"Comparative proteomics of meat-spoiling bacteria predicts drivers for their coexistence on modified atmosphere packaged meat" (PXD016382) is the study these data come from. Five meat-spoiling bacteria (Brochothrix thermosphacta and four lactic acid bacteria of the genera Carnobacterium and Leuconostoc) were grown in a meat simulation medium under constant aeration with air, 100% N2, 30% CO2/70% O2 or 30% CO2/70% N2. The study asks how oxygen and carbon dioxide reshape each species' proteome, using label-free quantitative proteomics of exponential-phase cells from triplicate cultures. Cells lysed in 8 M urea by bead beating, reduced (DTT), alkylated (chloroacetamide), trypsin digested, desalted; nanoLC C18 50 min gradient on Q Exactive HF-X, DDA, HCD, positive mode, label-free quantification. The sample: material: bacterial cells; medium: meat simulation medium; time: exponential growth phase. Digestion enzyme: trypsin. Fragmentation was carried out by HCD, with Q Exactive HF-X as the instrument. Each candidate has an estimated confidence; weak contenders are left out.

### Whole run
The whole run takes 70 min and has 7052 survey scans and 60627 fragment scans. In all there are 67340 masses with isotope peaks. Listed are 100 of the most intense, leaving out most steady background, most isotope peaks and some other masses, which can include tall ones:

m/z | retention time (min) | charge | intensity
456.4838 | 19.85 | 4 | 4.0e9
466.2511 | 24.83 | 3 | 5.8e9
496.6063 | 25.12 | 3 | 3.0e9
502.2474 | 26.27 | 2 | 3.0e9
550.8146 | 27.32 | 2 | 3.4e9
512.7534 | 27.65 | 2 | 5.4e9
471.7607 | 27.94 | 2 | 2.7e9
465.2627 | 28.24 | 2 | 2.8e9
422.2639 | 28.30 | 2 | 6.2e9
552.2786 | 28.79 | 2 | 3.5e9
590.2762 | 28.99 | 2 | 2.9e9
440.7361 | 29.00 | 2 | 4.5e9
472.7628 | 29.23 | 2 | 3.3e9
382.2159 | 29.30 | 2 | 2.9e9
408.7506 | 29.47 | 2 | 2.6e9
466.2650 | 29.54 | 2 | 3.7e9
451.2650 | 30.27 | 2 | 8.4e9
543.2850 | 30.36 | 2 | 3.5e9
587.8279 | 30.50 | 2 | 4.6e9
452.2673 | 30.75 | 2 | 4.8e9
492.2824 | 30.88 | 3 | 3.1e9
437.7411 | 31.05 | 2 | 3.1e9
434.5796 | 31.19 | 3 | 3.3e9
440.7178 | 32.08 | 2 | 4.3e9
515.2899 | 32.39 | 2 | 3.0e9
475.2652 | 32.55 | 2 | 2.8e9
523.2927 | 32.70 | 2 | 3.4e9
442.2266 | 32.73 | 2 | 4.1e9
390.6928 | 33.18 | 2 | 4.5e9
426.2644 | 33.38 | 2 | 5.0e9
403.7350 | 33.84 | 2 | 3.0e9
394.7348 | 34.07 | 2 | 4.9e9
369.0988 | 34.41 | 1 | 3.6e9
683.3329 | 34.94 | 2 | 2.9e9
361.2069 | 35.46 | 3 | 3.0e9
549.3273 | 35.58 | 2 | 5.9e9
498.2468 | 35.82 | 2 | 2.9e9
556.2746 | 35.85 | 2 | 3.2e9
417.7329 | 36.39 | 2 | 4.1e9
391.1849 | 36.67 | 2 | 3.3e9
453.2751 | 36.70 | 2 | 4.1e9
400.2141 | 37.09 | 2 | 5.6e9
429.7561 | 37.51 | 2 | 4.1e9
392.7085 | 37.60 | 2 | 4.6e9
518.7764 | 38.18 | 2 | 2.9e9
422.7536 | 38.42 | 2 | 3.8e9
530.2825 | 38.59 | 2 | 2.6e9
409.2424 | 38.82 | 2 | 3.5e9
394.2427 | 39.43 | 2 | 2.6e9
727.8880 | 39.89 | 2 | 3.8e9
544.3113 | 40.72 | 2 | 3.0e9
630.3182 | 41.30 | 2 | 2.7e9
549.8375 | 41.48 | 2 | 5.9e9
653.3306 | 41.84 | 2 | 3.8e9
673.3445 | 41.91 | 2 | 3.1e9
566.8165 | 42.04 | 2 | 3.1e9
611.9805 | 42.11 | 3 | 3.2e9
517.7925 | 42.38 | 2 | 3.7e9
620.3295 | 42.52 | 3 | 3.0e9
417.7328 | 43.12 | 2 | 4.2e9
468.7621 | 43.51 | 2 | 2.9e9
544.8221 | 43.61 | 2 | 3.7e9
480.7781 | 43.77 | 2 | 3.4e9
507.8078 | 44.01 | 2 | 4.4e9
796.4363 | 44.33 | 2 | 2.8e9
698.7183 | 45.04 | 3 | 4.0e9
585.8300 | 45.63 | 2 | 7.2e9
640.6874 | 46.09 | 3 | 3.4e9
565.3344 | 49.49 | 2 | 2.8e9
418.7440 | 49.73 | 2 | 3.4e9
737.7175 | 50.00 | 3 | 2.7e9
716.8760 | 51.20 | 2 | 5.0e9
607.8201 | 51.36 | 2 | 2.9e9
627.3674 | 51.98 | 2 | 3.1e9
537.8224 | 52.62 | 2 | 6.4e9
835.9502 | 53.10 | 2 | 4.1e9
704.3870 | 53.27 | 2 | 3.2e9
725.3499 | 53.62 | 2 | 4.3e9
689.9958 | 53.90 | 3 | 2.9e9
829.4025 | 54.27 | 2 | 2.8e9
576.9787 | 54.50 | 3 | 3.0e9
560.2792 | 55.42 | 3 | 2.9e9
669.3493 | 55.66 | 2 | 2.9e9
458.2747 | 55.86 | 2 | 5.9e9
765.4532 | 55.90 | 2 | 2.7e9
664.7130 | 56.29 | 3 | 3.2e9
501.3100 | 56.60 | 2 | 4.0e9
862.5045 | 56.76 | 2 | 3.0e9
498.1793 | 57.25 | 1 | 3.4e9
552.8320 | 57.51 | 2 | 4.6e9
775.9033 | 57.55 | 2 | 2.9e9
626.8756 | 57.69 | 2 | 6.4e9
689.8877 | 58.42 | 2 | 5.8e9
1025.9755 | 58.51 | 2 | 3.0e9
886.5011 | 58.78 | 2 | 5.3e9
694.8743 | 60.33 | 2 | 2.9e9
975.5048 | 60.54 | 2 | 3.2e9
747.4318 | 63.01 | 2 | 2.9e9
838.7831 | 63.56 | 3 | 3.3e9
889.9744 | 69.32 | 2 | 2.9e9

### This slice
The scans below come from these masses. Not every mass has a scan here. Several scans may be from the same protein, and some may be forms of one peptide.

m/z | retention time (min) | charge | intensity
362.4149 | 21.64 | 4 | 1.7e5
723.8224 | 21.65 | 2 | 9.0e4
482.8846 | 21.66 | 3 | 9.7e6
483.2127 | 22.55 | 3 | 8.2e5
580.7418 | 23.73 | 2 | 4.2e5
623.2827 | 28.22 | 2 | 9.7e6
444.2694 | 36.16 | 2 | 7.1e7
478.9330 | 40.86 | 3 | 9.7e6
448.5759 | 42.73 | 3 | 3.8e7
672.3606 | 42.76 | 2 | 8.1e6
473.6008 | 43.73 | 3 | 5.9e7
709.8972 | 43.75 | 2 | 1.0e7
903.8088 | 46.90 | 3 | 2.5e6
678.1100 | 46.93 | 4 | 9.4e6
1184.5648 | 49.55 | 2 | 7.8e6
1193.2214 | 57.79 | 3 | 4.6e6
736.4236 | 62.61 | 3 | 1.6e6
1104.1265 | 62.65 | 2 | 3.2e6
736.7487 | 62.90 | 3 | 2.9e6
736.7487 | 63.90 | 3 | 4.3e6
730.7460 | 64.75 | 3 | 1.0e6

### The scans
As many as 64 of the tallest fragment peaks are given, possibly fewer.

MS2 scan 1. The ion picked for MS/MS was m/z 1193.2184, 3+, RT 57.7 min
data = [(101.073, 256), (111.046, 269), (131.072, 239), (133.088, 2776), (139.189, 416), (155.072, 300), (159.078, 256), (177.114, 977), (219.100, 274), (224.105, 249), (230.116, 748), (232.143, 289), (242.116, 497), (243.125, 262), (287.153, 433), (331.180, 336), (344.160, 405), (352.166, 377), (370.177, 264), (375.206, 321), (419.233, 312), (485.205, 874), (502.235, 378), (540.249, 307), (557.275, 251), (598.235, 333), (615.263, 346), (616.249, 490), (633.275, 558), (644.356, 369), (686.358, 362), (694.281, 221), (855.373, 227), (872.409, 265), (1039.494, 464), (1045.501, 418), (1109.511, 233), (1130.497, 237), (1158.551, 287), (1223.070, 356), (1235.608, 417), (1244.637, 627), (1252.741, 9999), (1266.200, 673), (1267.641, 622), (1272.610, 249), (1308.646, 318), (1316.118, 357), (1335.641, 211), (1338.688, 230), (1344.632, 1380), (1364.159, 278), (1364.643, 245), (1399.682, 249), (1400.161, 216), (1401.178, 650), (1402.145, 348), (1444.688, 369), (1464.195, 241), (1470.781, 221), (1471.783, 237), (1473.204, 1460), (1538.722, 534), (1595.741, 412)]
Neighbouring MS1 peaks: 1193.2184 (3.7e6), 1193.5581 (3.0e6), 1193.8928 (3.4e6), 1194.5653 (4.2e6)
Peak annotations: 219.100 y2 +AE | 694.281 y6 | 1130.497 y10 | 1158.551 y20²⁺ | 1223.070 y21²⁺ +E | 1272.610 y22²⁺ +V | 1316.118 y23²⁺ +S | 1344.632 y24²⁺ +G | 1401.178 y25²⁺ +L | 1444.688 y26²⁺ +S | 1473.204 y27²⁺ +G | 1538.722 y28²⁺ +M | 1595.741 y29²⁺ +N | 159.078 b2 +GT | 502.235 b5 +TQN | 633.275 b6 +M | 1335.641 y24-H2O²⁺ | 1464.195 y27-H2O²⁺ | 242.116 b3-H2O | 370.177 b4-H2O | 485.205 b5-NH3 | 615.263 b6-H2O | 616.249 b6-NH3 | 872.409 b9-H2O | 344.160 internal TQN | 352.166 internal VHD | 101.073 immonium Q
Matches:
#1 GTTQNMGSLGSVEVMNQTEIDRVHDAISEQMAE	90%
Source protein: LCP family protein (KII88_01235, A0AB35FXX9)

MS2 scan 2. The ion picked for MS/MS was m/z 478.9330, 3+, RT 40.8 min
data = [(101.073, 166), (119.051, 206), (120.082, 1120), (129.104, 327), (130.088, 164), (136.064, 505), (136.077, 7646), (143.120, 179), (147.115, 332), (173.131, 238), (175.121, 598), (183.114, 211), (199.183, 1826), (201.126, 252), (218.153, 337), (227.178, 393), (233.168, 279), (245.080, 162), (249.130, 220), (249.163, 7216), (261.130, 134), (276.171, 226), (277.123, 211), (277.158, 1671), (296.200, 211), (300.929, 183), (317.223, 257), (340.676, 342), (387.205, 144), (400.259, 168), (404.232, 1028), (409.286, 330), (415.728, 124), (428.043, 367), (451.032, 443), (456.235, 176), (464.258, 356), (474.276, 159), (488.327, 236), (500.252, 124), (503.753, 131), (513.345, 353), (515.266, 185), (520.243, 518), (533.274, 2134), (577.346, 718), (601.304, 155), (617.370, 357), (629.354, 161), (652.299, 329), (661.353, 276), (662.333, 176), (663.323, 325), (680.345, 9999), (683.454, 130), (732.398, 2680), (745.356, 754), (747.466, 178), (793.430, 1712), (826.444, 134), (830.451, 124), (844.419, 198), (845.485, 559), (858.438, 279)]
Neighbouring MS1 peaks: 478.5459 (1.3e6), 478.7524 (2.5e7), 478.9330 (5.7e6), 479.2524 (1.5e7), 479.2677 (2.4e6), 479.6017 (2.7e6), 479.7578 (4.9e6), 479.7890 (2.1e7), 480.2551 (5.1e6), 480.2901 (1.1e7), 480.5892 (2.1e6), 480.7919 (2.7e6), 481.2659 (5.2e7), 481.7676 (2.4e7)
Peak annotations: 147.115 y1 +K | 218.153 y2 +A | 317.223 y3 +V | 464.258 y4 +M[+15.9949] | 577.346 y5 +L | 661.353 y12²⁺ | 500.252 b4 | 601.304 b5 +T | 745.356 b7 +SG | 858.438 b8 +L | 129.104 y1-H2O | 130.088 y1-NH3 | 400.259 y4-CH4SO | 513.345 y5-CH4SO | 683.454 y7-CH4SO | 629.354 y12-CH4SO²⁺ | 201.126 a2 | 830.451 a8
Matches:
#1 IDRDTSGLLM[+15.9949]VAK	90%
Source protein: Pseudouridine synthase (KIJ07_04265, A0ABS7V2P7)
Apparently also in the isolation window: YLFEQTR, charge 2, m/z 478.75; its peaks: 175.121 y1 | 276.171 y2 | 277.158 b2 | 404.232 y3 | 533.274 y4 | 680.345 y5 | 793.430 y6

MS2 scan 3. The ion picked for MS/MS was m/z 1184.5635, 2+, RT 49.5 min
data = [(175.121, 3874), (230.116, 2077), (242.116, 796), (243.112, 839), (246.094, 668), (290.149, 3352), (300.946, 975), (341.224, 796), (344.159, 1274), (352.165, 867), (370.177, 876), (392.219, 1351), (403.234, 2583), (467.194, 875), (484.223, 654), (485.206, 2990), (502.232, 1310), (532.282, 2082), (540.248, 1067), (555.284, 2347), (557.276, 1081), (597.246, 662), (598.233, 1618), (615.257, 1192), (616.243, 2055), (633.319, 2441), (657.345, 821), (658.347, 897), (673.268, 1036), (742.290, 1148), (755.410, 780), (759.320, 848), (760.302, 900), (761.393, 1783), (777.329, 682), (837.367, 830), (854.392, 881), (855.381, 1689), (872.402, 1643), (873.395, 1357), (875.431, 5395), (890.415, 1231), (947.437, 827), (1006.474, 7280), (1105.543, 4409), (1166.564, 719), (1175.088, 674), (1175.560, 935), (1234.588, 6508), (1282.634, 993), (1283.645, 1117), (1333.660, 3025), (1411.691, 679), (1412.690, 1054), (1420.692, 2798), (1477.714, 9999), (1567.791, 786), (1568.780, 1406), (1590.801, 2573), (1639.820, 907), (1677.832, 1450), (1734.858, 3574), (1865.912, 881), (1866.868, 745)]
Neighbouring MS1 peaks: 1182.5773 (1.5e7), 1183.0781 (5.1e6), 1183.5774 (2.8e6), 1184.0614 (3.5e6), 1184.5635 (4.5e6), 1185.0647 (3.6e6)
Peak annotations: 175.121 y1 +R | 290.149 y2 +D | 403.234 y3 +I | 532.282 y4 +E | 761.393 y6 +QT | 875.431 y7 +N | 1006.474 y8 +M | 1105.543 y9 +V | 1234.588 y10 +E | 1333.660 y11 +V | 1420.692 y12 +S | 1477.714 y13 +G | 1590.801 y14 +L | 1677.832 y15 +S | 1734.858 y16 +G | 1865.912 y17 +M | 502.232 b5 | 777.329 b8 +MGS | 890.415 b9 +L | 947.437 b10 +G | 242.116 b3-H2O | 370.177 b4-H2O | 484.223 b5-H2O | 485.206 b5-NH3 | 615.257 b6-H2O | 616.243 b6-NH3 | 673.268 b7-NH3 | 759.320 b8-H2O | 760.302 b8-NH3 | 872.402 b9-H2O | 873.395 b9-NH3 | 1175.560 p-NH3²⁺ | 230.116 internal TQ | 243.112 internal QN | 246.094 internal NM | 344.159 internal TQN
Matches:
#1 GTTQNMGSLGSVEVMNQTEIDR via the M+1 peak	99%
Source protein: LCP family protein (KII88_01235, A0AB35FXX9)

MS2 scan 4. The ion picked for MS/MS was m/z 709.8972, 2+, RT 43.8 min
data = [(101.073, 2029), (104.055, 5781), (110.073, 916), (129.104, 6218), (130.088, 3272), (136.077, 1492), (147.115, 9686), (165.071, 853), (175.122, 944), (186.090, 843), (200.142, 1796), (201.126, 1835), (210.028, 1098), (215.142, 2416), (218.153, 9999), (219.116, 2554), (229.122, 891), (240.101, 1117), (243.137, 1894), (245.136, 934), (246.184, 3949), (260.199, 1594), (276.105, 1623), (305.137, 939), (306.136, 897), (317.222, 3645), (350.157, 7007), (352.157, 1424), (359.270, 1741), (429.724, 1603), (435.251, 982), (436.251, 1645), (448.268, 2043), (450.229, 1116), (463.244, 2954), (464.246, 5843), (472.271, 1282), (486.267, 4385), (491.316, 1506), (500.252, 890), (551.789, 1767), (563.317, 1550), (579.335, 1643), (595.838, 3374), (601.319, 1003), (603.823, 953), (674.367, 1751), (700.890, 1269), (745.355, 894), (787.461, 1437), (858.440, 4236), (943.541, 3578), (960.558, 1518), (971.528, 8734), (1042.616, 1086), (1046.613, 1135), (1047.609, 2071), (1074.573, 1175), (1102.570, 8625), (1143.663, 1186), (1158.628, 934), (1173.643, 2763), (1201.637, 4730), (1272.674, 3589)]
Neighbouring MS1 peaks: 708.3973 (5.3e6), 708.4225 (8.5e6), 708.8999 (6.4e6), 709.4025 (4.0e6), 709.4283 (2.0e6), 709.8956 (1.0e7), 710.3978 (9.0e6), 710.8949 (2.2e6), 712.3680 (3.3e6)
Relative to scan 2, this peptide measures about 16.00 Da lighter. The peaks in common include that scan's b4, b7, b8, y1, y2 and y3. Shifted by that mass: scan 2's y4 to 448.268.
Peak annotations: 147.115 y1 +K | 218.153 y2 +A | 317.222 y3 +V | 448.268 y4 +M | 595.838 y11²⁺ | 229.122 b2 +ID | 500.252 b4 +RD | 745.355 b7 +TSG | 858.440 b8 +L | 429.724 b8²⁺ | 971.528 b9 +L | 486.267 b9²⁺ | 1102.570 b10 +M | 551.789 b10²⁺ | 1201.637 b11 +V | 601.319 b11²⁺ | 1272.674 b12 +A | 129.104 y1-H2O | 130.088 y1-NH3 | 200.142 y2-H2O | 1173.643 y11-NH3 | 201.126 a2 | 1074.573 a10 | 700.890 p-H2O²⁺ | 245.136 internal LM | 104.055 immonium M
Matches:
#1 IDRDTSGLLMVAK	99%
Source protein: Pseudouridine synthase (KIJ07_04265, A0ABS7V2P7)
Apparently also in the isolation window: M[+15.9949]QTVGVIGTGNIGR, charge 2, m/z 709.89; its peaks: 175.122 y1 | 276.105 b2 | 674.367 y7 | 943.541 y10 | 1042.616 y11 | 1143.663 y12

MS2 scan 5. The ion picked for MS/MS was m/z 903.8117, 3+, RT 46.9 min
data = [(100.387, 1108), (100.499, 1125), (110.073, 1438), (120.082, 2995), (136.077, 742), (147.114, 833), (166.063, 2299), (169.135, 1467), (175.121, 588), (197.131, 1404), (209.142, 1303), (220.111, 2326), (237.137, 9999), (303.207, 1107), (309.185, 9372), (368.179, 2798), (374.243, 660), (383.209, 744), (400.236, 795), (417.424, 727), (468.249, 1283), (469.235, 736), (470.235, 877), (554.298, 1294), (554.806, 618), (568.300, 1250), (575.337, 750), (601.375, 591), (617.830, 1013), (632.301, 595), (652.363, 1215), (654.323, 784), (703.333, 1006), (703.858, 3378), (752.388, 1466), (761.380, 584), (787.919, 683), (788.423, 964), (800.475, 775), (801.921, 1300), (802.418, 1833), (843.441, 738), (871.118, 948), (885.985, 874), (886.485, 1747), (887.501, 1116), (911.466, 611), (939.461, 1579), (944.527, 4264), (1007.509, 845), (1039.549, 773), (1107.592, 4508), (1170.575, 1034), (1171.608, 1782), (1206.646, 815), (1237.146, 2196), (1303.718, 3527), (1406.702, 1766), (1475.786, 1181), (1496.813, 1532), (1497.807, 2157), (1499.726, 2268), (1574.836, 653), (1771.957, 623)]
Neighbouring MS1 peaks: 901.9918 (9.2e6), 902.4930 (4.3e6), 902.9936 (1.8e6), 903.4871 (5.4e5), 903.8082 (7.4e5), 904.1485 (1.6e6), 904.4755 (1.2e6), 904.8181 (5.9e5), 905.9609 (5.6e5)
Peak annotations: 147.114 y1 +K | 303.207 y3 +GV | 374.243 y4 +A | 601.375 y6 +NL | 800.475 y8 +AQ | 887.501 y9 +S | 944.527 y10 +G | 1107.592 y11 +Y | 554.298 y11²⁺ | 1206.646 y12 +V | 1303.718 y13 +P | 652.363 y13²⁺ | 1574.836 y16 +VGD | 787.919 y16²⁺ | 885.985 y18²⁺ +PV | 1237.146 y24²⁺ | 237.137 b2 +VH | 368.179 b3 +M | 469.235 b4 +T | 632.301 b5 +Y | 939.461 b8 +IGH | 470.235 b8²⁺ | 568.300 b10²⁺ +PV | 617.830 b11²⁺ +V | 1406.702 b13 +GD | 703.858 b13²⁺ | 752.388 b14²⁺ +P | 801.921 b15²⁺ +V | 209.142 a2 | 911.466 a8 | 169.135 internal PV-CO | 197.131 internal PV | 468.249 internal PVVGD | 110.073 immonium H | 136.077 immonium Y | 788.423 y16²⁺+i | 802.418 b15²⁺+i | 886.485 y18²⁺+i
Matches:
#1 VHMTYIGHPVVGDPVYGSAQNLAGVK	99%
Source protein: Pseudouridine synthase (KIJ07_04265, A0ABS7V2P7)

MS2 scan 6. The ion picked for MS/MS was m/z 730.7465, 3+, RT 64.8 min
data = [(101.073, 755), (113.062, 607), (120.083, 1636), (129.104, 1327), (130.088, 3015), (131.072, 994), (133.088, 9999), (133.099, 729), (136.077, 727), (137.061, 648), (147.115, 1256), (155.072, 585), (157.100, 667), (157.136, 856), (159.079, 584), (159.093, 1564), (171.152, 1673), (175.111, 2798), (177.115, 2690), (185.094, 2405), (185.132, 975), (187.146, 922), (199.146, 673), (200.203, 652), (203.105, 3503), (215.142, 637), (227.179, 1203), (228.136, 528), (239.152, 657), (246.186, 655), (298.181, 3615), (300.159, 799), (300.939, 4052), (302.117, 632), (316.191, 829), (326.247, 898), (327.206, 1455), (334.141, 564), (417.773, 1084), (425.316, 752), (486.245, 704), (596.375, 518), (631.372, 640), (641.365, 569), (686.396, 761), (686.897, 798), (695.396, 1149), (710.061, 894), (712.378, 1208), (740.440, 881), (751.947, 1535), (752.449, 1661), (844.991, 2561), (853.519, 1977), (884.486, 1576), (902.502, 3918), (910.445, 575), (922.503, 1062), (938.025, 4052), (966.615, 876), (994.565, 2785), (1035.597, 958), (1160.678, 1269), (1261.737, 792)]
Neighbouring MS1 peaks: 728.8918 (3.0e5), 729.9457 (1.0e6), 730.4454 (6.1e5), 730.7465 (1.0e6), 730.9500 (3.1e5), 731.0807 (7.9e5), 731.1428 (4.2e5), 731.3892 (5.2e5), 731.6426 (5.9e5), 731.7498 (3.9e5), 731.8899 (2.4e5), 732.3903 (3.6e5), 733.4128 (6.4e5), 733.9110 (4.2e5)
Peak annotations: 147.115 y1 +K | 246.186 y2 +V | 641.365 y6 | 740.440 y7 +V | 853.519 y8 +L | 966.615 y9 +I | 1160.678 y11 +GH | 1261.737 y12 +T | 631.372 y12²⁺ | 695.396 y13²⁺ +Q | 751.947 y14²⁺ +L | 844.991 y15²⁺ +W | 902.502 y16²⁺ +D | 938.025 y17²⁺ +A | 994.565 y18²⁺ +L | 203.105 b2 +TT | 316.191 b3 +L | 129.104 y1-H2O | 130.088 y1-NH3 | 686.396 y13-H2O²⁺ | 686.897 y13-NH3²⁺ | 185.094 b2-H2O | 298.181 b3-H2O | 175.111 a2 | 157.136 internal LA-CO | 159.079 internal TG | 185.132 internal LA | 187.146 internal TL-CO | 215.142 internal TL | 227.179 internal IL | 228.136 internal QV | 300.159 internal LAD | 302.117 internal DW | 326.247 internal ILV | 101.073 immonium Q | 159.093 immonium W | 752.449 y14²⁺+i
Matches:
#1 TTLADWLQTGHILVN[-17.0265]GIQVK	50%
#2 TTLADWLQTGHILVNGIQ[-17.0265]VK	20%
#3 something unlisted	30%
Source protein: Pseudouridine synthase (KIJ07_04265, A0ABS7V2P7), if the peptide is right

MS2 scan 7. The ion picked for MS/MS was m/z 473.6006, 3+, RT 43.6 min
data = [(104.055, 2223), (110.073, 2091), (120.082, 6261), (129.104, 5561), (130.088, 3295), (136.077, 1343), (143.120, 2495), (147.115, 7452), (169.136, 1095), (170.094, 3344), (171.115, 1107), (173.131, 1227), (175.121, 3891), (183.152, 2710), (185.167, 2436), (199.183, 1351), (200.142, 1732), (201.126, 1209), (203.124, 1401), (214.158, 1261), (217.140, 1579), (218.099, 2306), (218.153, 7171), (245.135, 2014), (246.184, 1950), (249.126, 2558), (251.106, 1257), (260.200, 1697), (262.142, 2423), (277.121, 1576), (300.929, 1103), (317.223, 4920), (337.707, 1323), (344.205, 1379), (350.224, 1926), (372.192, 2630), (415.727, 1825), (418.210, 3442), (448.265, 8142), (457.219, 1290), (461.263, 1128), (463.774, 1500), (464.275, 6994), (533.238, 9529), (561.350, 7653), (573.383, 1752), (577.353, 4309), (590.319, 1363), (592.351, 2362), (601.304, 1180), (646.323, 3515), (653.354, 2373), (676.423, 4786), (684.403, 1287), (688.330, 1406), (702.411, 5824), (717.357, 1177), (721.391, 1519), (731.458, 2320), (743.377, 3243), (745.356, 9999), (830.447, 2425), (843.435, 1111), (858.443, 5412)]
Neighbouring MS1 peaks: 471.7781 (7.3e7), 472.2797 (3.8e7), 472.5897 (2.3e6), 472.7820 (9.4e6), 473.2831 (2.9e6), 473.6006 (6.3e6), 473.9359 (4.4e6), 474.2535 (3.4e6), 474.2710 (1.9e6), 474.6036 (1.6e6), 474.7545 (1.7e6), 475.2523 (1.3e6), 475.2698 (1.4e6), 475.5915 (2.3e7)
Same neutral mass as scan 4, in a different charge state and at about the same time. Recurring here: scan 4's b7, b8, y1, y2, y3 and y4.
Peak annotations: 147.115 y1 +K | 218.153 y2 +A | 317.223 y3 +V | 448.265 y4 +M | 561.350 y5 +L | 731.458 y7 +GL | 653.354 y12²⁺ | 601.304 b5 | 688.330 b6 +S | 745.356 b7 +G | 858.443 b8 +L | 129.104 y1-H2O | 130.088 y1-NH3 | 200.142 y2-H2O | 201.126 a2 | 717.357 a7 | 830.447 a8 | 344.205 internal LMV | 104.055 immonium M
Matches:
#1 IDRDTSGLLMVAK	99%
Source protein: Pseudouridine synthase (KIJ07_04265, A0ABS7V2P7)

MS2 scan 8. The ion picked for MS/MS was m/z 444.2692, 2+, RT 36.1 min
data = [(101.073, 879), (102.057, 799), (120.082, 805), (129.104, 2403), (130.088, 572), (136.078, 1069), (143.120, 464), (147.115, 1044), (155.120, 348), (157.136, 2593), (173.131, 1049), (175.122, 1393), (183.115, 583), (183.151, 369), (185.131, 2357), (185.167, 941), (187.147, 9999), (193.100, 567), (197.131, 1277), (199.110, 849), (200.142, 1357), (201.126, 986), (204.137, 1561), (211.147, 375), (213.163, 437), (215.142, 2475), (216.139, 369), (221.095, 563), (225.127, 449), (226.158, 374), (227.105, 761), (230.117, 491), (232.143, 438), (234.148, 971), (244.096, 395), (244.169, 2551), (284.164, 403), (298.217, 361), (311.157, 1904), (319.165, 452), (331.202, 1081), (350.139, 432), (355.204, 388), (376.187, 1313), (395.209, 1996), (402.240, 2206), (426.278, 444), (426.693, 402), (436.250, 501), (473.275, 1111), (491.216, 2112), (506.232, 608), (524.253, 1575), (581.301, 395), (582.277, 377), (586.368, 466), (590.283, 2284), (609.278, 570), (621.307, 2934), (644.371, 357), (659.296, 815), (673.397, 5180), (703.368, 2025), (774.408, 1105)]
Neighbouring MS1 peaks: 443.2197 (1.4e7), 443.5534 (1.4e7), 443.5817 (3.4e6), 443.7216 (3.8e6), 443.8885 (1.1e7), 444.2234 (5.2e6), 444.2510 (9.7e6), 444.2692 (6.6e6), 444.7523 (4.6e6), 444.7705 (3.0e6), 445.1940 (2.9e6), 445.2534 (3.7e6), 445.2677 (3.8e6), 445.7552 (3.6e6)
Peak annotations: 147.115 y1 +K | 244.169 y2 +P | 473.275 y4 +TQ | 586.368 y5 +L | 673.397 y6 +S | 215.142 b2 +TL | 644.371 b6 | 129.104 y1-H2O | 130.088 y1-NH3 | 226.158 y2-H2O | 355.204 y3-NH3 | 197.131 b2-H2O | 284.164 b3-H2O | 187.147 a2 | 101.073 immonium Q
Matches:
#1 TLSLTQPK	98%
Source protein: Pseudouridine synthase (KIJ07_04265, A0ABS7V2P7)

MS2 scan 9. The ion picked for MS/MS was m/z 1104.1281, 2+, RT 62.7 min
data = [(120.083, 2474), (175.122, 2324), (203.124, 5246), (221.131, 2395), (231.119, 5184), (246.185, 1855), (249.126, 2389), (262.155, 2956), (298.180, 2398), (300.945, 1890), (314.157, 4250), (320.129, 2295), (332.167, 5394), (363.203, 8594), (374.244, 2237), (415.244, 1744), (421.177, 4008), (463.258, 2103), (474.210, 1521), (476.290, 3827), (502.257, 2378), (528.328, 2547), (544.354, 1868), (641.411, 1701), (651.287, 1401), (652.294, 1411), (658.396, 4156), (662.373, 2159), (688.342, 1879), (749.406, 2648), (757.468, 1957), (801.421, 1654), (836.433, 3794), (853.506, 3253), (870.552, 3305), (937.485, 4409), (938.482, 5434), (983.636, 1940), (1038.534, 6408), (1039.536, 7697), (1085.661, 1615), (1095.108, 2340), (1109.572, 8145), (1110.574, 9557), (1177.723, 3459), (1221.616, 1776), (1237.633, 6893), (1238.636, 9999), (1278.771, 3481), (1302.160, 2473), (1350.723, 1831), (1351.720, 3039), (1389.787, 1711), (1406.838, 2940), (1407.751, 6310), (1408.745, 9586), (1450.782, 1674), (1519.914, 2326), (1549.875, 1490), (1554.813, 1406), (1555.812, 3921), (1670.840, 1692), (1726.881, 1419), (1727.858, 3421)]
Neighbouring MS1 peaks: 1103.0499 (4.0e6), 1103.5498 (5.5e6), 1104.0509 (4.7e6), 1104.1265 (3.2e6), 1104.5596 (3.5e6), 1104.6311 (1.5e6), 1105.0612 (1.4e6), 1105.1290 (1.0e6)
Peak annotations: 246.185 y2 +VK | 374.244 y3 +Q | 544.354 y5 +GI | 658.396 y6 +N | 757.468 y7 +V | 870.552 y8 +L | 983.636 y9 +I | 1177.723 y11 +GH | 1278.771 y12 +T | 1406.838 y13 +Q | 1519.914 y14 +L | 853.506 y15²⁺ +W | 502.257 b5 | 688.342 b6 +W | 801.421 b7 +L | 1450.782 b13 | 298.180 b3-H2O
Matches:
#1 TTLADWLQTGHILVNGIQVK	99%
Source protein: Pseudouridine synthase (KIJ07_04265, A0ABS7V2P7)
Apparently also in the isolation window: MVTFGDFGLQATTSSWITSR, charge 2, m/z 1103.05; its peaks: 175.122 y1 | 231.119 b2 | 262.155 y2 | 332.167 b3 | 363.203 y3 | 476.290 y4 | 651.287 b6 | 662.373 y5 | 749.406 y6 | 836.433 y7 | 937.485 y8 | 1038.534 y9 | 1109.572 y10 | 1237.633 y11 | 1350.723 y12 | 1407.751 y13 | 1554.813 y14

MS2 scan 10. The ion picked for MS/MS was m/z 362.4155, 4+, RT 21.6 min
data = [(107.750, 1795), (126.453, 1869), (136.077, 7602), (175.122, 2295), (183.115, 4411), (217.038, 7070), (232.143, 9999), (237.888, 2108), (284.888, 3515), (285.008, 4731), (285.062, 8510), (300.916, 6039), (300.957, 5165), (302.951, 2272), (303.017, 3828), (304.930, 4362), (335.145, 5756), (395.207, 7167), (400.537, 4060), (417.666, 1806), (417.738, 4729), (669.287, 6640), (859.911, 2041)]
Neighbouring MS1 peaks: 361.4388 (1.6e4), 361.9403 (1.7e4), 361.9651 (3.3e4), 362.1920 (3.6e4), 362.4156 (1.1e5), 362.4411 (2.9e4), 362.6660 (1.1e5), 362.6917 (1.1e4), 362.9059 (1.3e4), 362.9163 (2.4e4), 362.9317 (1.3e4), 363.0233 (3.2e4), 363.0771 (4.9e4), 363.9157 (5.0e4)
Peak annotations: 175.122 y1 +R | 232.143 y2 +G | 395.207 y3 +Y | 669.287 b5 | 335.145 b5²⁺ | 136.077 immonium Y
Matches:
#1 MRHEDPNGDYGR	90%
Source protein: LCP family protein (KII88_01235, A0AB35FXX9)

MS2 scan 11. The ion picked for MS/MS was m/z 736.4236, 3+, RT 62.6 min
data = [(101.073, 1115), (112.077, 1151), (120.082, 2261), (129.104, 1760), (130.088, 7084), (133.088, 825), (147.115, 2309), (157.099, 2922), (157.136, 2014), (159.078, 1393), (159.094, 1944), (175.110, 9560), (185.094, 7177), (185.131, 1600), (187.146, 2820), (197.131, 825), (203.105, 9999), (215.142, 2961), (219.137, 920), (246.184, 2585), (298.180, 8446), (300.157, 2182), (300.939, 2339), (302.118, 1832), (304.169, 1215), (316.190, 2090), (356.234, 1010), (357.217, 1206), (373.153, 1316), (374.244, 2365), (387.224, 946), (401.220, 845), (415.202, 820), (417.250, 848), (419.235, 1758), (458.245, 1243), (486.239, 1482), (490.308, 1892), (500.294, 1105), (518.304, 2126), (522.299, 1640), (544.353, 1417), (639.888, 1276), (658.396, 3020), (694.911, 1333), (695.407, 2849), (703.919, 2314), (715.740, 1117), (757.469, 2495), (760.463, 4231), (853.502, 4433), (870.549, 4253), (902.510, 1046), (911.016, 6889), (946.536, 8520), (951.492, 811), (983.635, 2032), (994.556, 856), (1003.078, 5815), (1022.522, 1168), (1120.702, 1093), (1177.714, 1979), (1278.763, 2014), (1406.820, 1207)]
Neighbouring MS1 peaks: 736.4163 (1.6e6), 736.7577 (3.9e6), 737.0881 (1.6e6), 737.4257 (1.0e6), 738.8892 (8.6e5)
The same neutral mass as scan 9, in a different charge state and at about the same time. Recurring here: scan 9's y6, y7, y8, y9, y11, y12, y13 and y15²⁺.
Peak annotations: 147.115 y1 +K | 246.184 y2 +V | 374.244 y3 +Q | 544.353 y5 +GI | 658.396 y6 +N | 757.469 y7 +V | 870.549 y8 +L | 983.635 y9 +I | 1120.702 y10 +H | 1177.714 y11 +G | 1278.763 y12 +T | 639.888 y12²⁺ | 1406.820 y13 +Q | 703.919 y13²⁺ | 760.463 y14²⁺ +L | 853.502 y15²⁺ +W | 911.016 y16²⁺ +D | 946.536 y17²⁺ +A | 1003.078 y18²⁺ +L | 203.105 b2 +TT | 316.190 b3 +L | 387.224 b4 +A | 129.104 y1-H2O | 130.088 y1-NH3 | 356.234 y3-H2O | 357.217 y3-NH3 | 694.911 y13-H2O²⁺ | 695.407 y13-NH3²⁺ | 902.510 y16-NH3²⁺ | 994.556 y18-NH3²⁺ | 185.094 b2-H2O | 298.180 b3-H2O | 175.110 a2 | 157.136 internal LA-CO | 159.078 internal TG | 185.131 internal LA | 187.146 internal TL-CO | 197.131 internal TL-H2O | 215.142 internal TL | 300.157 internal LAD | 302.118 internal DW | 373.153 internal ADW | 415.202 internal DWL | 486.239 internal LADW | 101.073 immonium Q | 159.094 immonium W
Matches:
#1 TTLADWLQTGHILVNGIQVK	99%
Source protein: Pseudouridine synthase (KIJ07_04265, A0ABS7V2P7)

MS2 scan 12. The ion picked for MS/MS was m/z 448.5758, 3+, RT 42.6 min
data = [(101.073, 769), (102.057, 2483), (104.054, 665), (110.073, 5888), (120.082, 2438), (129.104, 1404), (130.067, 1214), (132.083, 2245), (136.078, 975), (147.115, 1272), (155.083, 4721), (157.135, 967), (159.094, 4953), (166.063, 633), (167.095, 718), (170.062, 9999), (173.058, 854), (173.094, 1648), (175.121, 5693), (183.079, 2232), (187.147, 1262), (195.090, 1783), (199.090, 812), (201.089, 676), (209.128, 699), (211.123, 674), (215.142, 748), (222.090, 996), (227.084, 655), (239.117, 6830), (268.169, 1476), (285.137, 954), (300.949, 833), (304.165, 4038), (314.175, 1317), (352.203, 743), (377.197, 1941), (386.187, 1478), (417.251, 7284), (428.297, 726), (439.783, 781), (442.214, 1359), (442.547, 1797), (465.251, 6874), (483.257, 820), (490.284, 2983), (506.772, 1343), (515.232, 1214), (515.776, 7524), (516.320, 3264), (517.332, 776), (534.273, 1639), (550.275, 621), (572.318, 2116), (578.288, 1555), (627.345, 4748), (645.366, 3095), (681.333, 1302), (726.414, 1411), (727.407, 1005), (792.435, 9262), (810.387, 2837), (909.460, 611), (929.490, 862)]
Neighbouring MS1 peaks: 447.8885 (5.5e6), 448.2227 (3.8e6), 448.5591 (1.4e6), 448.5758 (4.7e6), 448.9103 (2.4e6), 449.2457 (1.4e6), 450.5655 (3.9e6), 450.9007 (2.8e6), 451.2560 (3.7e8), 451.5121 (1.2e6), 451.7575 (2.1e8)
Peak annotations: 175.121 y1 +R | 304.165 y2 +E | 417.251 y3 +I | 209.128 y3²⁺ | 516.320 y4 +V | 645.366 y5 +E | 792.435 y6 +F | 929.490 y7 +H | 465.251 y7²⁺ | 515.776 y8²⁺ +T | 572.318 y9²⁺ +I | 201.089 b2 +EA | 314.175 b3 +I | 506.772 y8-H2O²⁺ | 183.079 b2-H2O | 534.273 b5-H2O | 810.387 b7-H2O | 909.460 b8-H2O | 102.057 a1 | 173.094 a2 | 187.147 internal IT-CO | 211.123 internal TH-CO | 215.142 internal IT | 239.117 internal TH | 285.137 internal HF | 352.203 internal ITH | 386.187 internal THF | 515.232 internal THFE | 110.073 immonium H | 120.082 immonium F
Matches:
#1 EAITHFEVIER	99%
Source protein: Pseudouridine synthase (KIJ07_04265, A0ABS7V2P7)

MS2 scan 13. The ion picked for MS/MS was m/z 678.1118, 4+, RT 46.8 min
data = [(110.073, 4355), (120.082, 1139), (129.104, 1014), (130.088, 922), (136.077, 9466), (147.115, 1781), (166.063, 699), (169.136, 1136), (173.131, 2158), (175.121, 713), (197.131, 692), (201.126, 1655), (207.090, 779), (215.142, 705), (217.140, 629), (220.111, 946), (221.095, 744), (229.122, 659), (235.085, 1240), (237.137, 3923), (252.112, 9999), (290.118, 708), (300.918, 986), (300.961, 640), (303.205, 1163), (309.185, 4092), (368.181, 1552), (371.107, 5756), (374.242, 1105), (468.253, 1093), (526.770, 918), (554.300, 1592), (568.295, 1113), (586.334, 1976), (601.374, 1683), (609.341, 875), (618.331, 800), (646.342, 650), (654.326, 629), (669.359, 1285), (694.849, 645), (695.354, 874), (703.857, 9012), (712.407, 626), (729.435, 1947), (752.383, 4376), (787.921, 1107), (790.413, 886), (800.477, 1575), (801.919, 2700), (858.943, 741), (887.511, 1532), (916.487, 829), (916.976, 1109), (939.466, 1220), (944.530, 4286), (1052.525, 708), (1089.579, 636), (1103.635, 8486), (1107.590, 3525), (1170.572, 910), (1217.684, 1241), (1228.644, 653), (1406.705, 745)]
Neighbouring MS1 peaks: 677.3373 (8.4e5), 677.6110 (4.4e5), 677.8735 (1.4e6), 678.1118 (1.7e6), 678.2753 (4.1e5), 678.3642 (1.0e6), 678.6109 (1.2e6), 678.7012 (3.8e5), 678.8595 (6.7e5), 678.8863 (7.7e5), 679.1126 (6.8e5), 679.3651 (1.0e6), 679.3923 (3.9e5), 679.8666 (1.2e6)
The same neutral mass as scan 5, in a different charge state and at about the same time. Shared peaks include that scan's y4, y6, y8, y9, y10, y11, y11²⁺ and y16²⁺.
Peak annotations: 147.115 y1 +K | 303.205 y3 +GV | 374.242 y4 +A | 601.374 y6 +NL | 729.435 y7 +Q | 800.477 y8 +A | 887.511 y9 +S | 944.530 y10 +G | 1107.590 y11 +Y | 554.300 y11²⁺ | 787.921 y16²⁺ | 237.137 b2 +VH | 368.181 b3 +M | 939.466 b8 | 568.295 b10²⁺ +PV | 646.342 b12²⁺ +VG | 1406.705 b13 +D | 703.857 b13²⁺ | 752.383 b14²⁺ +P | 801.919 b15²⁺ +V | 129.104 y1-H2O | 130.088 y1-NH3 | 712.407 y7-NH3 | 1089.579 y11-H2O | 1228.644 y24-NH3²⁺ | 694.849 b13-H2O²⁺ | 169.136 internal PV-CO | 197.131 internal PV | 221.095 internal YG | 468.253 internal PVVGD | 110.073 immonium H | 136.077 immonium Y | 695.354 b13-H2O²⁺+i
Matches:
#1 VHMTYIGHPVVGDPVYGSAQNLAGVK	99%
Source protein: Pseudouridine synthase (KIJ07_04265, A0ABS7V2P7)

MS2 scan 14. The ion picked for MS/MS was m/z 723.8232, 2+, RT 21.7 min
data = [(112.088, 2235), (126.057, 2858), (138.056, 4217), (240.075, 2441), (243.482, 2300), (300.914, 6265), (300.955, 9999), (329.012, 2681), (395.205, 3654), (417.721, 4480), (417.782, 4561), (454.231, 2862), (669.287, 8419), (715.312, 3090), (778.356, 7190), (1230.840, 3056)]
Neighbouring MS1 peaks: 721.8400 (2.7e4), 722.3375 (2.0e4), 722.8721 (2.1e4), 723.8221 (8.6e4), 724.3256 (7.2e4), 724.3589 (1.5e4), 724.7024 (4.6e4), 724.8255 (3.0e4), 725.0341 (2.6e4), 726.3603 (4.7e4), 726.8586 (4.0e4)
Peak annotations: 395.205 y3 +YGR | 778.356 y7 | 669.287 b5 | 715.312 p-NH3²⁺ | 112.088 immonium R-NH3
Matches:
#1 MRHEDPNGDYGR	60%
#2 something unlisted	40%
Source protein: LCP family protein (KII88_01235, A0AB35FXX9), if the peptide is right

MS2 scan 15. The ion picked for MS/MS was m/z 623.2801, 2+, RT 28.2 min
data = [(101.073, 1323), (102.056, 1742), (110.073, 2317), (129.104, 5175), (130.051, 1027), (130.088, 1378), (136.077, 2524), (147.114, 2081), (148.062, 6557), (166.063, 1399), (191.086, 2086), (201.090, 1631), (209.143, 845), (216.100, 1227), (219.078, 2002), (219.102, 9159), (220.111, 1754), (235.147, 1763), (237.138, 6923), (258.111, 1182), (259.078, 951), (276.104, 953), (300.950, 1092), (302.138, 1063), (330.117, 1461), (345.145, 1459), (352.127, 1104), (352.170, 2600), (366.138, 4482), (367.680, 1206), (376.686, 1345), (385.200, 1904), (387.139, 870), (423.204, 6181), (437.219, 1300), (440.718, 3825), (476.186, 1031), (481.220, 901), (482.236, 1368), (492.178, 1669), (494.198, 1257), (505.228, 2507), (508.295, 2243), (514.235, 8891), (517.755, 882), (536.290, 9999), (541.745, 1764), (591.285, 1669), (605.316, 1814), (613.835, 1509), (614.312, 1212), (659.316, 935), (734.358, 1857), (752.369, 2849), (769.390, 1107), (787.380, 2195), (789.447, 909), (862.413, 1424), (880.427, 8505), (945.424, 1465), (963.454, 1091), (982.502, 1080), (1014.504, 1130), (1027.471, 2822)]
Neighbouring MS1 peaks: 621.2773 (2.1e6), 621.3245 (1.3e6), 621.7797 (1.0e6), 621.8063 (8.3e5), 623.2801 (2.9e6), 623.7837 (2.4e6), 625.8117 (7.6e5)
Peak annotations: 148.062 y1 +E | 219.102 y2 +A | 366.138 y3 +M[+15.9949] | 494.198 y4 +Q | 237.138 b2 +VH | 352.170 b3 +D | 423.204 b4 +A | 536.290 b5 +I | 752.369 b7 +SE | 376.686 b7²⁺ | 880.427 b8 +Q | 440.718 b8²⁺ | 1027.471 b9 +M[+15.9949] | 514.235 b9²⁺ | 130.051 y1-H2O | 201.090 y2-H2O | 302.138 y3-CH4SO | 476.186 y4-H2O | 945.424 y9-CH4SO | 605.316 b6-H2O | 734.358 b7-H2O | 367.680 b7-H2O²⁺ | 862.413 b8-H2O | 505.228 b9-H2O²⁺ | 209.143 a2 | 508.295 a5 | 591.285 p-CH4SO²⁺ | 258.111 internal EQ | 276.104 internal QM[+15.9949] | 345.145 internal SEQ | 437.219 internal HDAI | 101.073 immonium Q | 102.056 immonium E | 110.073 immonium H
Matches:
#1 VHDAISEQM[+15.9949]AE	99%
Source protein: LCP family protein (KII88_01235, A0AB35FXX9)

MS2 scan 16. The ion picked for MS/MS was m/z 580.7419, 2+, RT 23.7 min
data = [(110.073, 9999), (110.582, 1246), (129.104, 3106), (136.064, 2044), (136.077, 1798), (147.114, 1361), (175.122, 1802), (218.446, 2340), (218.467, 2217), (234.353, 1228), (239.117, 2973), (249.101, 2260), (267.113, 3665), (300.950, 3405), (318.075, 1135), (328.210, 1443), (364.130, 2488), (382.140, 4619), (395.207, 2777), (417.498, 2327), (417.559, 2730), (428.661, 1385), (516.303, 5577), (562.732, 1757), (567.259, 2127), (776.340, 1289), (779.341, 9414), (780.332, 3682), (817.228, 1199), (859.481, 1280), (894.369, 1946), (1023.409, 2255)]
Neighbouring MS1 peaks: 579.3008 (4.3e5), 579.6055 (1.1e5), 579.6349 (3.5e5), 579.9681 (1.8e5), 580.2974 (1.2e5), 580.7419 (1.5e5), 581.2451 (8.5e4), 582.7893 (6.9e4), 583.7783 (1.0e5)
Peak annotations: 175.122 y1 +R | 395.207 y3 +YG | 567.259 y5 +GD | 779.341 y7 +PN[+0.9840] | 894.369 y8 +D | 1023.409 y9 +E | 267.113 b2 +HE | 382.140 b3 +D | 249.101 b2-H2O | 364.130 b3-H2O | 239.117 a2 | 110.073 immonium H | 136.077 immonium Y
Matches:
#1 HEDPN[+0.9840]GDYGR	98%
Source protein: LCP family protein (KII88_01235, A0AB35FXX9)

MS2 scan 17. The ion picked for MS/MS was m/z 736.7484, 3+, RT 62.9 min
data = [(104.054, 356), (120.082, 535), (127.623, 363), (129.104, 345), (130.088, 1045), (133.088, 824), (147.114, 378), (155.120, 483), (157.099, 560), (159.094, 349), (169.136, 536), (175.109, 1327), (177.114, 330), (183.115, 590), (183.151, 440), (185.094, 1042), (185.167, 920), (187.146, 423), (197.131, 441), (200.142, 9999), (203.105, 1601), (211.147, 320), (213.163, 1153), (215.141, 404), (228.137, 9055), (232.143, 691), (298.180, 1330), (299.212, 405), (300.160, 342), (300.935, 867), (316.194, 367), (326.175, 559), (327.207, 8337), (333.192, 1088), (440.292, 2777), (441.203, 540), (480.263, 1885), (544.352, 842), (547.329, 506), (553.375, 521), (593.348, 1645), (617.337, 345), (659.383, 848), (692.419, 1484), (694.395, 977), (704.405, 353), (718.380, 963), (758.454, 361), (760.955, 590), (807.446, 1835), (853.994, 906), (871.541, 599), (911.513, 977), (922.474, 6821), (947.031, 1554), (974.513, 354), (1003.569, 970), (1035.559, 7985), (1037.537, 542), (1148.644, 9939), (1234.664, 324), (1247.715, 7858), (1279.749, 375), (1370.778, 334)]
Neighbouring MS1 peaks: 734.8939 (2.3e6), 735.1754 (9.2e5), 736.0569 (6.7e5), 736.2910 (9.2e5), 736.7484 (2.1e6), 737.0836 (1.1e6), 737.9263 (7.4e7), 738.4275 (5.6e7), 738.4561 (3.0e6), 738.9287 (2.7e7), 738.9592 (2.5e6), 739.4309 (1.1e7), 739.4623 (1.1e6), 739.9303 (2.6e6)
Compared with scan 11, the neutral mass is about 0.97 Da heavier. Recurring here: that scan's b2, b3, y1 and y5. Moved by the same mass, divided by the ion's charge: scan 11's y6 to 659.383, y7 to 758.454, y8 to 871.541, y12 to 1279.749, y13²⁺ to 704.405.
Peak annotations: 147.114 y1 +K | 544.352 y5 | 659.383 y6 +N[+0.9840] | 758.454 y7 +V | 871.541 y8 +L | 1279.749 y12 | 704.405 y13²⁺ +Q | 760.955 y14²⁺ +L | 853.994 y15²⁺ +W | 911.513 y16²⁺ +D | 947.031 y17²⁺ +A | 1003.569 y18²⁺ +L | 203.105 b2 +TT | 316.194 b3 +L | 129.104 y1-H2O | 130.088 y1-NH3 | 185.094 b2-H2O | 298.180 b3-H2O | 175.109 a2 | 159.094 immonium W
Matches:
#1 TTLADWLQTGHILVN[+0.9840]GIQVK	90%
Source protein: Pseudouridine synthase (KIJ07_04265, A0ABS7V2P7)

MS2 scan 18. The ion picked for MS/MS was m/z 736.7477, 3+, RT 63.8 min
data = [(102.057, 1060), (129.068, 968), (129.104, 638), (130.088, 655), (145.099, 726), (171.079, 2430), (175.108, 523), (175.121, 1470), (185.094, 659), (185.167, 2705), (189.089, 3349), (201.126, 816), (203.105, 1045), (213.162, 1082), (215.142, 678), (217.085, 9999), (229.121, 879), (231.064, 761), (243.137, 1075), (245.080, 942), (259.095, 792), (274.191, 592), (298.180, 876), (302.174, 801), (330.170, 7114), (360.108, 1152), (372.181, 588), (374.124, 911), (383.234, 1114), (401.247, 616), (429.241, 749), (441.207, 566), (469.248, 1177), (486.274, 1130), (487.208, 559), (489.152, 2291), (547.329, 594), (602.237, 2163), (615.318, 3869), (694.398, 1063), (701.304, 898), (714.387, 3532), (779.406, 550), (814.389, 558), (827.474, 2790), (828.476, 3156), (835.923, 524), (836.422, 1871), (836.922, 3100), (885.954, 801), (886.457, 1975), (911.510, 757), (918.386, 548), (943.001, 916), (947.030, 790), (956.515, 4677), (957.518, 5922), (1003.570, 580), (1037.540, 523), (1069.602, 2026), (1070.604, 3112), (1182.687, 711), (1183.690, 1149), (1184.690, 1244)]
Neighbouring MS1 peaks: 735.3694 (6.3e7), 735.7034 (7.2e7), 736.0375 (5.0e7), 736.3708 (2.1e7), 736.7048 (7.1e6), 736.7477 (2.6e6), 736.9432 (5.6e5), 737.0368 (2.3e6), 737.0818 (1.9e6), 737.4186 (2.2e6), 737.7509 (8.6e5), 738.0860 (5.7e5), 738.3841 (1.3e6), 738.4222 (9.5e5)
Peak annotations: no ion series assigned
Matches: not identified

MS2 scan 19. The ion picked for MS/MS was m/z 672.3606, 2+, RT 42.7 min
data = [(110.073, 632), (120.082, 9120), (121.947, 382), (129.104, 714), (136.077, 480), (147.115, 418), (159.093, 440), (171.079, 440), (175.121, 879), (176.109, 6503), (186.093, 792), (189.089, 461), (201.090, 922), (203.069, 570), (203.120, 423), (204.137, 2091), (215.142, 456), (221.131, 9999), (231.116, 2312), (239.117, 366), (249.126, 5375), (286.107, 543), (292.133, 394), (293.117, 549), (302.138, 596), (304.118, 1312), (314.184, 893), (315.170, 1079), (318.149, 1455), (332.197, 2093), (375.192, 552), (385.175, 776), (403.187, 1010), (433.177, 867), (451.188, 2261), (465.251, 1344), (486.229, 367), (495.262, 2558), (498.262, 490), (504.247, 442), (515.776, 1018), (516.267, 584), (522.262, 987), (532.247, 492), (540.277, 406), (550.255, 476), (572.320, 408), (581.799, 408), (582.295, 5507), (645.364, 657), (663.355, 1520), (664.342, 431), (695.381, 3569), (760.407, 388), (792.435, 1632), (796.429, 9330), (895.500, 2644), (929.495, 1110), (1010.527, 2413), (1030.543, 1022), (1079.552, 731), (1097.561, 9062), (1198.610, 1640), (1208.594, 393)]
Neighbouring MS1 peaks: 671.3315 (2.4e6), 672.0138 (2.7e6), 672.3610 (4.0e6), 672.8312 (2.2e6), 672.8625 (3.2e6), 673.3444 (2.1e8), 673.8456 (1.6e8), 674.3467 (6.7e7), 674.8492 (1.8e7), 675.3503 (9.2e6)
The same neutral mass as scan 12, in a different charge state and at about the same time. Shared peaks include scan 12's b2, y1, y5, y6, y7, y7²⁺, y8²⁺ and y9²⁺.
Peak annotations: 175.121 y1 +R | 645.364 y5 | 792.435 y6 +F | 929.495 y7 +H | 465.251 y7²⁺ | 1030.543 y8 +T | 515.776 y8²⁺ | 572.320 y9²⁺ +I | 201.090 b2 +EA | 314.184 y5-H2O²⁺ | 663.355 p-H2O²⁺ | 110.073 immonium H | 120.082 immonium F
Matches:
#1 EAITHFEVIER	99%
Source protein: Pseudouridine synthase (KIJ07_04265, A0ABS7V2P7)
Apparently also in the isolation window: FTSDVTLSYQGK, charge 2, m/z 673.34; its peaks: 147.115 y1 | 204.137 y2 | 249.126 b2 | 332.197 y3 | 451.188 b4 | 495.262 y4 | 550.255 b5 | 582.295 y5 | 695.381 y6 | 796.429 y7 | 895.500 y8 | 1010.527 y9 | 1097.561 y10 | 1198.610 y11

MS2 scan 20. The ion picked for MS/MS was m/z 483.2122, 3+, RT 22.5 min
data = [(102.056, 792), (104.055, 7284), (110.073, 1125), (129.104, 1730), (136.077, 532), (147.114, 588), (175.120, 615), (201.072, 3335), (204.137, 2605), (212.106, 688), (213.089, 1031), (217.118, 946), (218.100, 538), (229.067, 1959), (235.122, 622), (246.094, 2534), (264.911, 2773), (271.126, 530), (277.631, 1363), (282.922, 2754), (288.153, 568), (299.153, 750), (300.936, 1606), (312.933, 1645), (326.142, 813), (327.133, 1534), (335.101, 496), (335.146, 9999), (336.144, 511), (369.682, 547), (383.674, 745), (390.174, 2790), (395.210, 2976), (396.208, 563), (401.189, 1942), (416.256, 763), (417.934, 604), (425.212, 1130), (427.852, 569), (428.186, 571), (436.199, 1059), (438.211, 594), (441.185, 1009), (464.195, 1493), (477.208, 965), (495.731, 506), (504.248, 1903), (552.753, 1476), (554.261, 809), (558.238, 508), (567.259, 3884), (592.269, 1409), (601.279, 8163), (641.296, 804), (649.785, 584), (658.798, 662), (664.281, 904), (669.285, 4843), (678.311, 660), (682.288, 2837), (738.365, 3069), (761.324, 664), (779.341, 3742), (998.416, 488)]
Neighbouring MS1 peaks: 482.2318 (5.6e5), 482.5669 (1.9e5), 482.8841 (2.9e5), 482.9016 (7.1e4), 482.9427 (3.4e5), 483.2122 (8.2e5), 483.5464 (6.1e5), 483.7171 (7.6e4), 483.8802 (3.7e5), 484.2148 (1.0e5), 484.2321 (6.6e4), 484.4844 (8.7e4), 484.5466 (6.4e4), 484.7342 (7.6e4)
Relative to scan 10, this peptide measures about 0.98 Da heavier. Shared peaks include that scan's b5, b5²⁺, y1 and y3.
Peak annotations: 175.120 y1 +R | 395.210 y3 +YG | 567.259 y5 +GD | 682.288 y6 +N[+0.9840] | 779.341 y7 +P | 390.174 y7²⁺ | 658.798 y11²⁺ | 288.153 b2 +MR | 425.212 b3 +H | 554.261 b4 +E | 277.631 b4²⁺ | 669.285 b5 +D | 335.146 b5²⁺ | 383.674 b6²⁺ +P | 441.185 b7²⁺ +N[+0.9840] | 664.281 y6-H2O | 761.324 y7-H2O | 649.785 y11-H2O²⁺ | 271.126 b2-NH3 | 326.142 b5-H2O²⁺ | 477.208 p-H2O³⁺ | 213.089 internal DP | 102.056 immonium E | 104.055 immonium M | 110.073 immonium H | 136.077 immonium Y
Matches:
#1 MRHEDPN[+0.9840]GDYGR	99%
Source protein: LCP family protein (KII88_01235, A0AB35FXX9)

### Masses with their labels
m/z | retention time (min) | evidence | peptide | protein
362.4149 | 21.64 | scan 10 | MRHEDPNGDYGR | LCP family protein (A0AB35FXX9)
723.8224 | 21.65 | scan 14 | MRHEDPNGDYGR (uncertain) | LCP family protein (A0AB35FXX9), if the peptide is right
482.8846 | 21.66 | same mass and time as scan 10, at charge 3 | MRHEDPNGDYGR | LCP family protein (A0AB35FXX9)
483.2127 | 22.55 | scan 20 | MRHEDPN[+0.9840]GDYGR | LCP family protein (A0AB35FXX9)
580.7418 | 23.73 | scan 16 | HEDPN[+0.9840]GDYGR | LCP family protein (A0AB35FXX9)
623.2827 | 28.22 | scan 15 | VHDAISEQM[+15.9949]AE | LCP family protein (A0AB35FXX9)
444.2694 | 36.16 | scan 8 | TLSLTQPK | Pseudouridine synthase (A0ABS7V2P7)
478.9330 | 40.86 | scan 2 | IDRDTSGLLM[+15.9949]VAK | Pseudouridine synthase (A0ABS7V2P7)
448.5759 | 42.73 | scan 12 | EAITHFEVIER | Pseudouridine synthase (A0ABS7V2P7)
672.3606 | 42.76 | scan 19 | EAITHFEVIER | Pseudouridine synthase (A0ABS7V2P7)
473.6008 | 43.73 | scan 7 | IDRDTSGLLMVAK | Pseudouridine synthase (A0ABS7V2P7)
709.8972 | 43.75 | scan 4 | IDRDTSGLLMVAK | Pseudouridine synthase (A0ABS7V2P7)
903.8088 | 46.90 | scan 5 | VHMTYIGHPVVGDPVYGSAQNLAGVK | Pseudouridine synthase (A0ABS7V2P7)
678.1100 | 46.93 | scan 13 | VHMTYIGHPVVGDPVYGSAQNLAGVK | Pseudouridine synthase (A0ABS7V2P7)
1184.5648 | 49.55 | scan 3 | GTTQNMGSLGSVEVMNQTEIDR via the M+1 peak | LCP family protein (A0AB35FXX9)
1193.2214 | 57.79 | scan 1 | GTTQNMGSLGSVEVMNQTEIDRVHDAISEQMAE | LCP family protein (A0AB35FXX9)
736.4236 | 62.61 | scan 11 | TTLADWLQTGHILVNGIQVK | Pseudouridine synthase (A0ABS7V2P7)
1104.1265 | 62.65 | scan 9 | TTLADWLQTGHILVNGIQVK | Pseudouridine synthase (A0ABS7V2P7)
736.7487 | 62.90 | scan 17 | TTLADWLQTGHILVN[+0.9840]GIQVK | Pseudouridine synthase (A0ABS7V2P7)
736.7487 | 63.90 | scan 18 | unknown | -
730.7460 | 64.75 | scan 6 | TTLADWLQTGHILVN[-17.0265]GIQVK (uncertain) | Pseudouridine synthase (A0ABS7V2P7), if the peptide is right

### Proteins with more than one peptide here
- Scans 1, 3, 10, 15, 16 and 20: 5 peptides of LCP family protein (KII88_01235, A0AB35FXX9). These scans cover residues 221-232 and 296-328 of its 328 residues. Scan 14 may belong here too.
- Scans 2, 4, 5, 7, 8, 9, 11, 12, 13, 17 and 19: 5 peptides of Pseudouridine synthase (KIJ07_04265, A0ABS7V2P7). These scans cover residues 30-49, 135-147, 205-215, 236-261 and 271-278 of its 308 residues. Scan 6 may belong here too.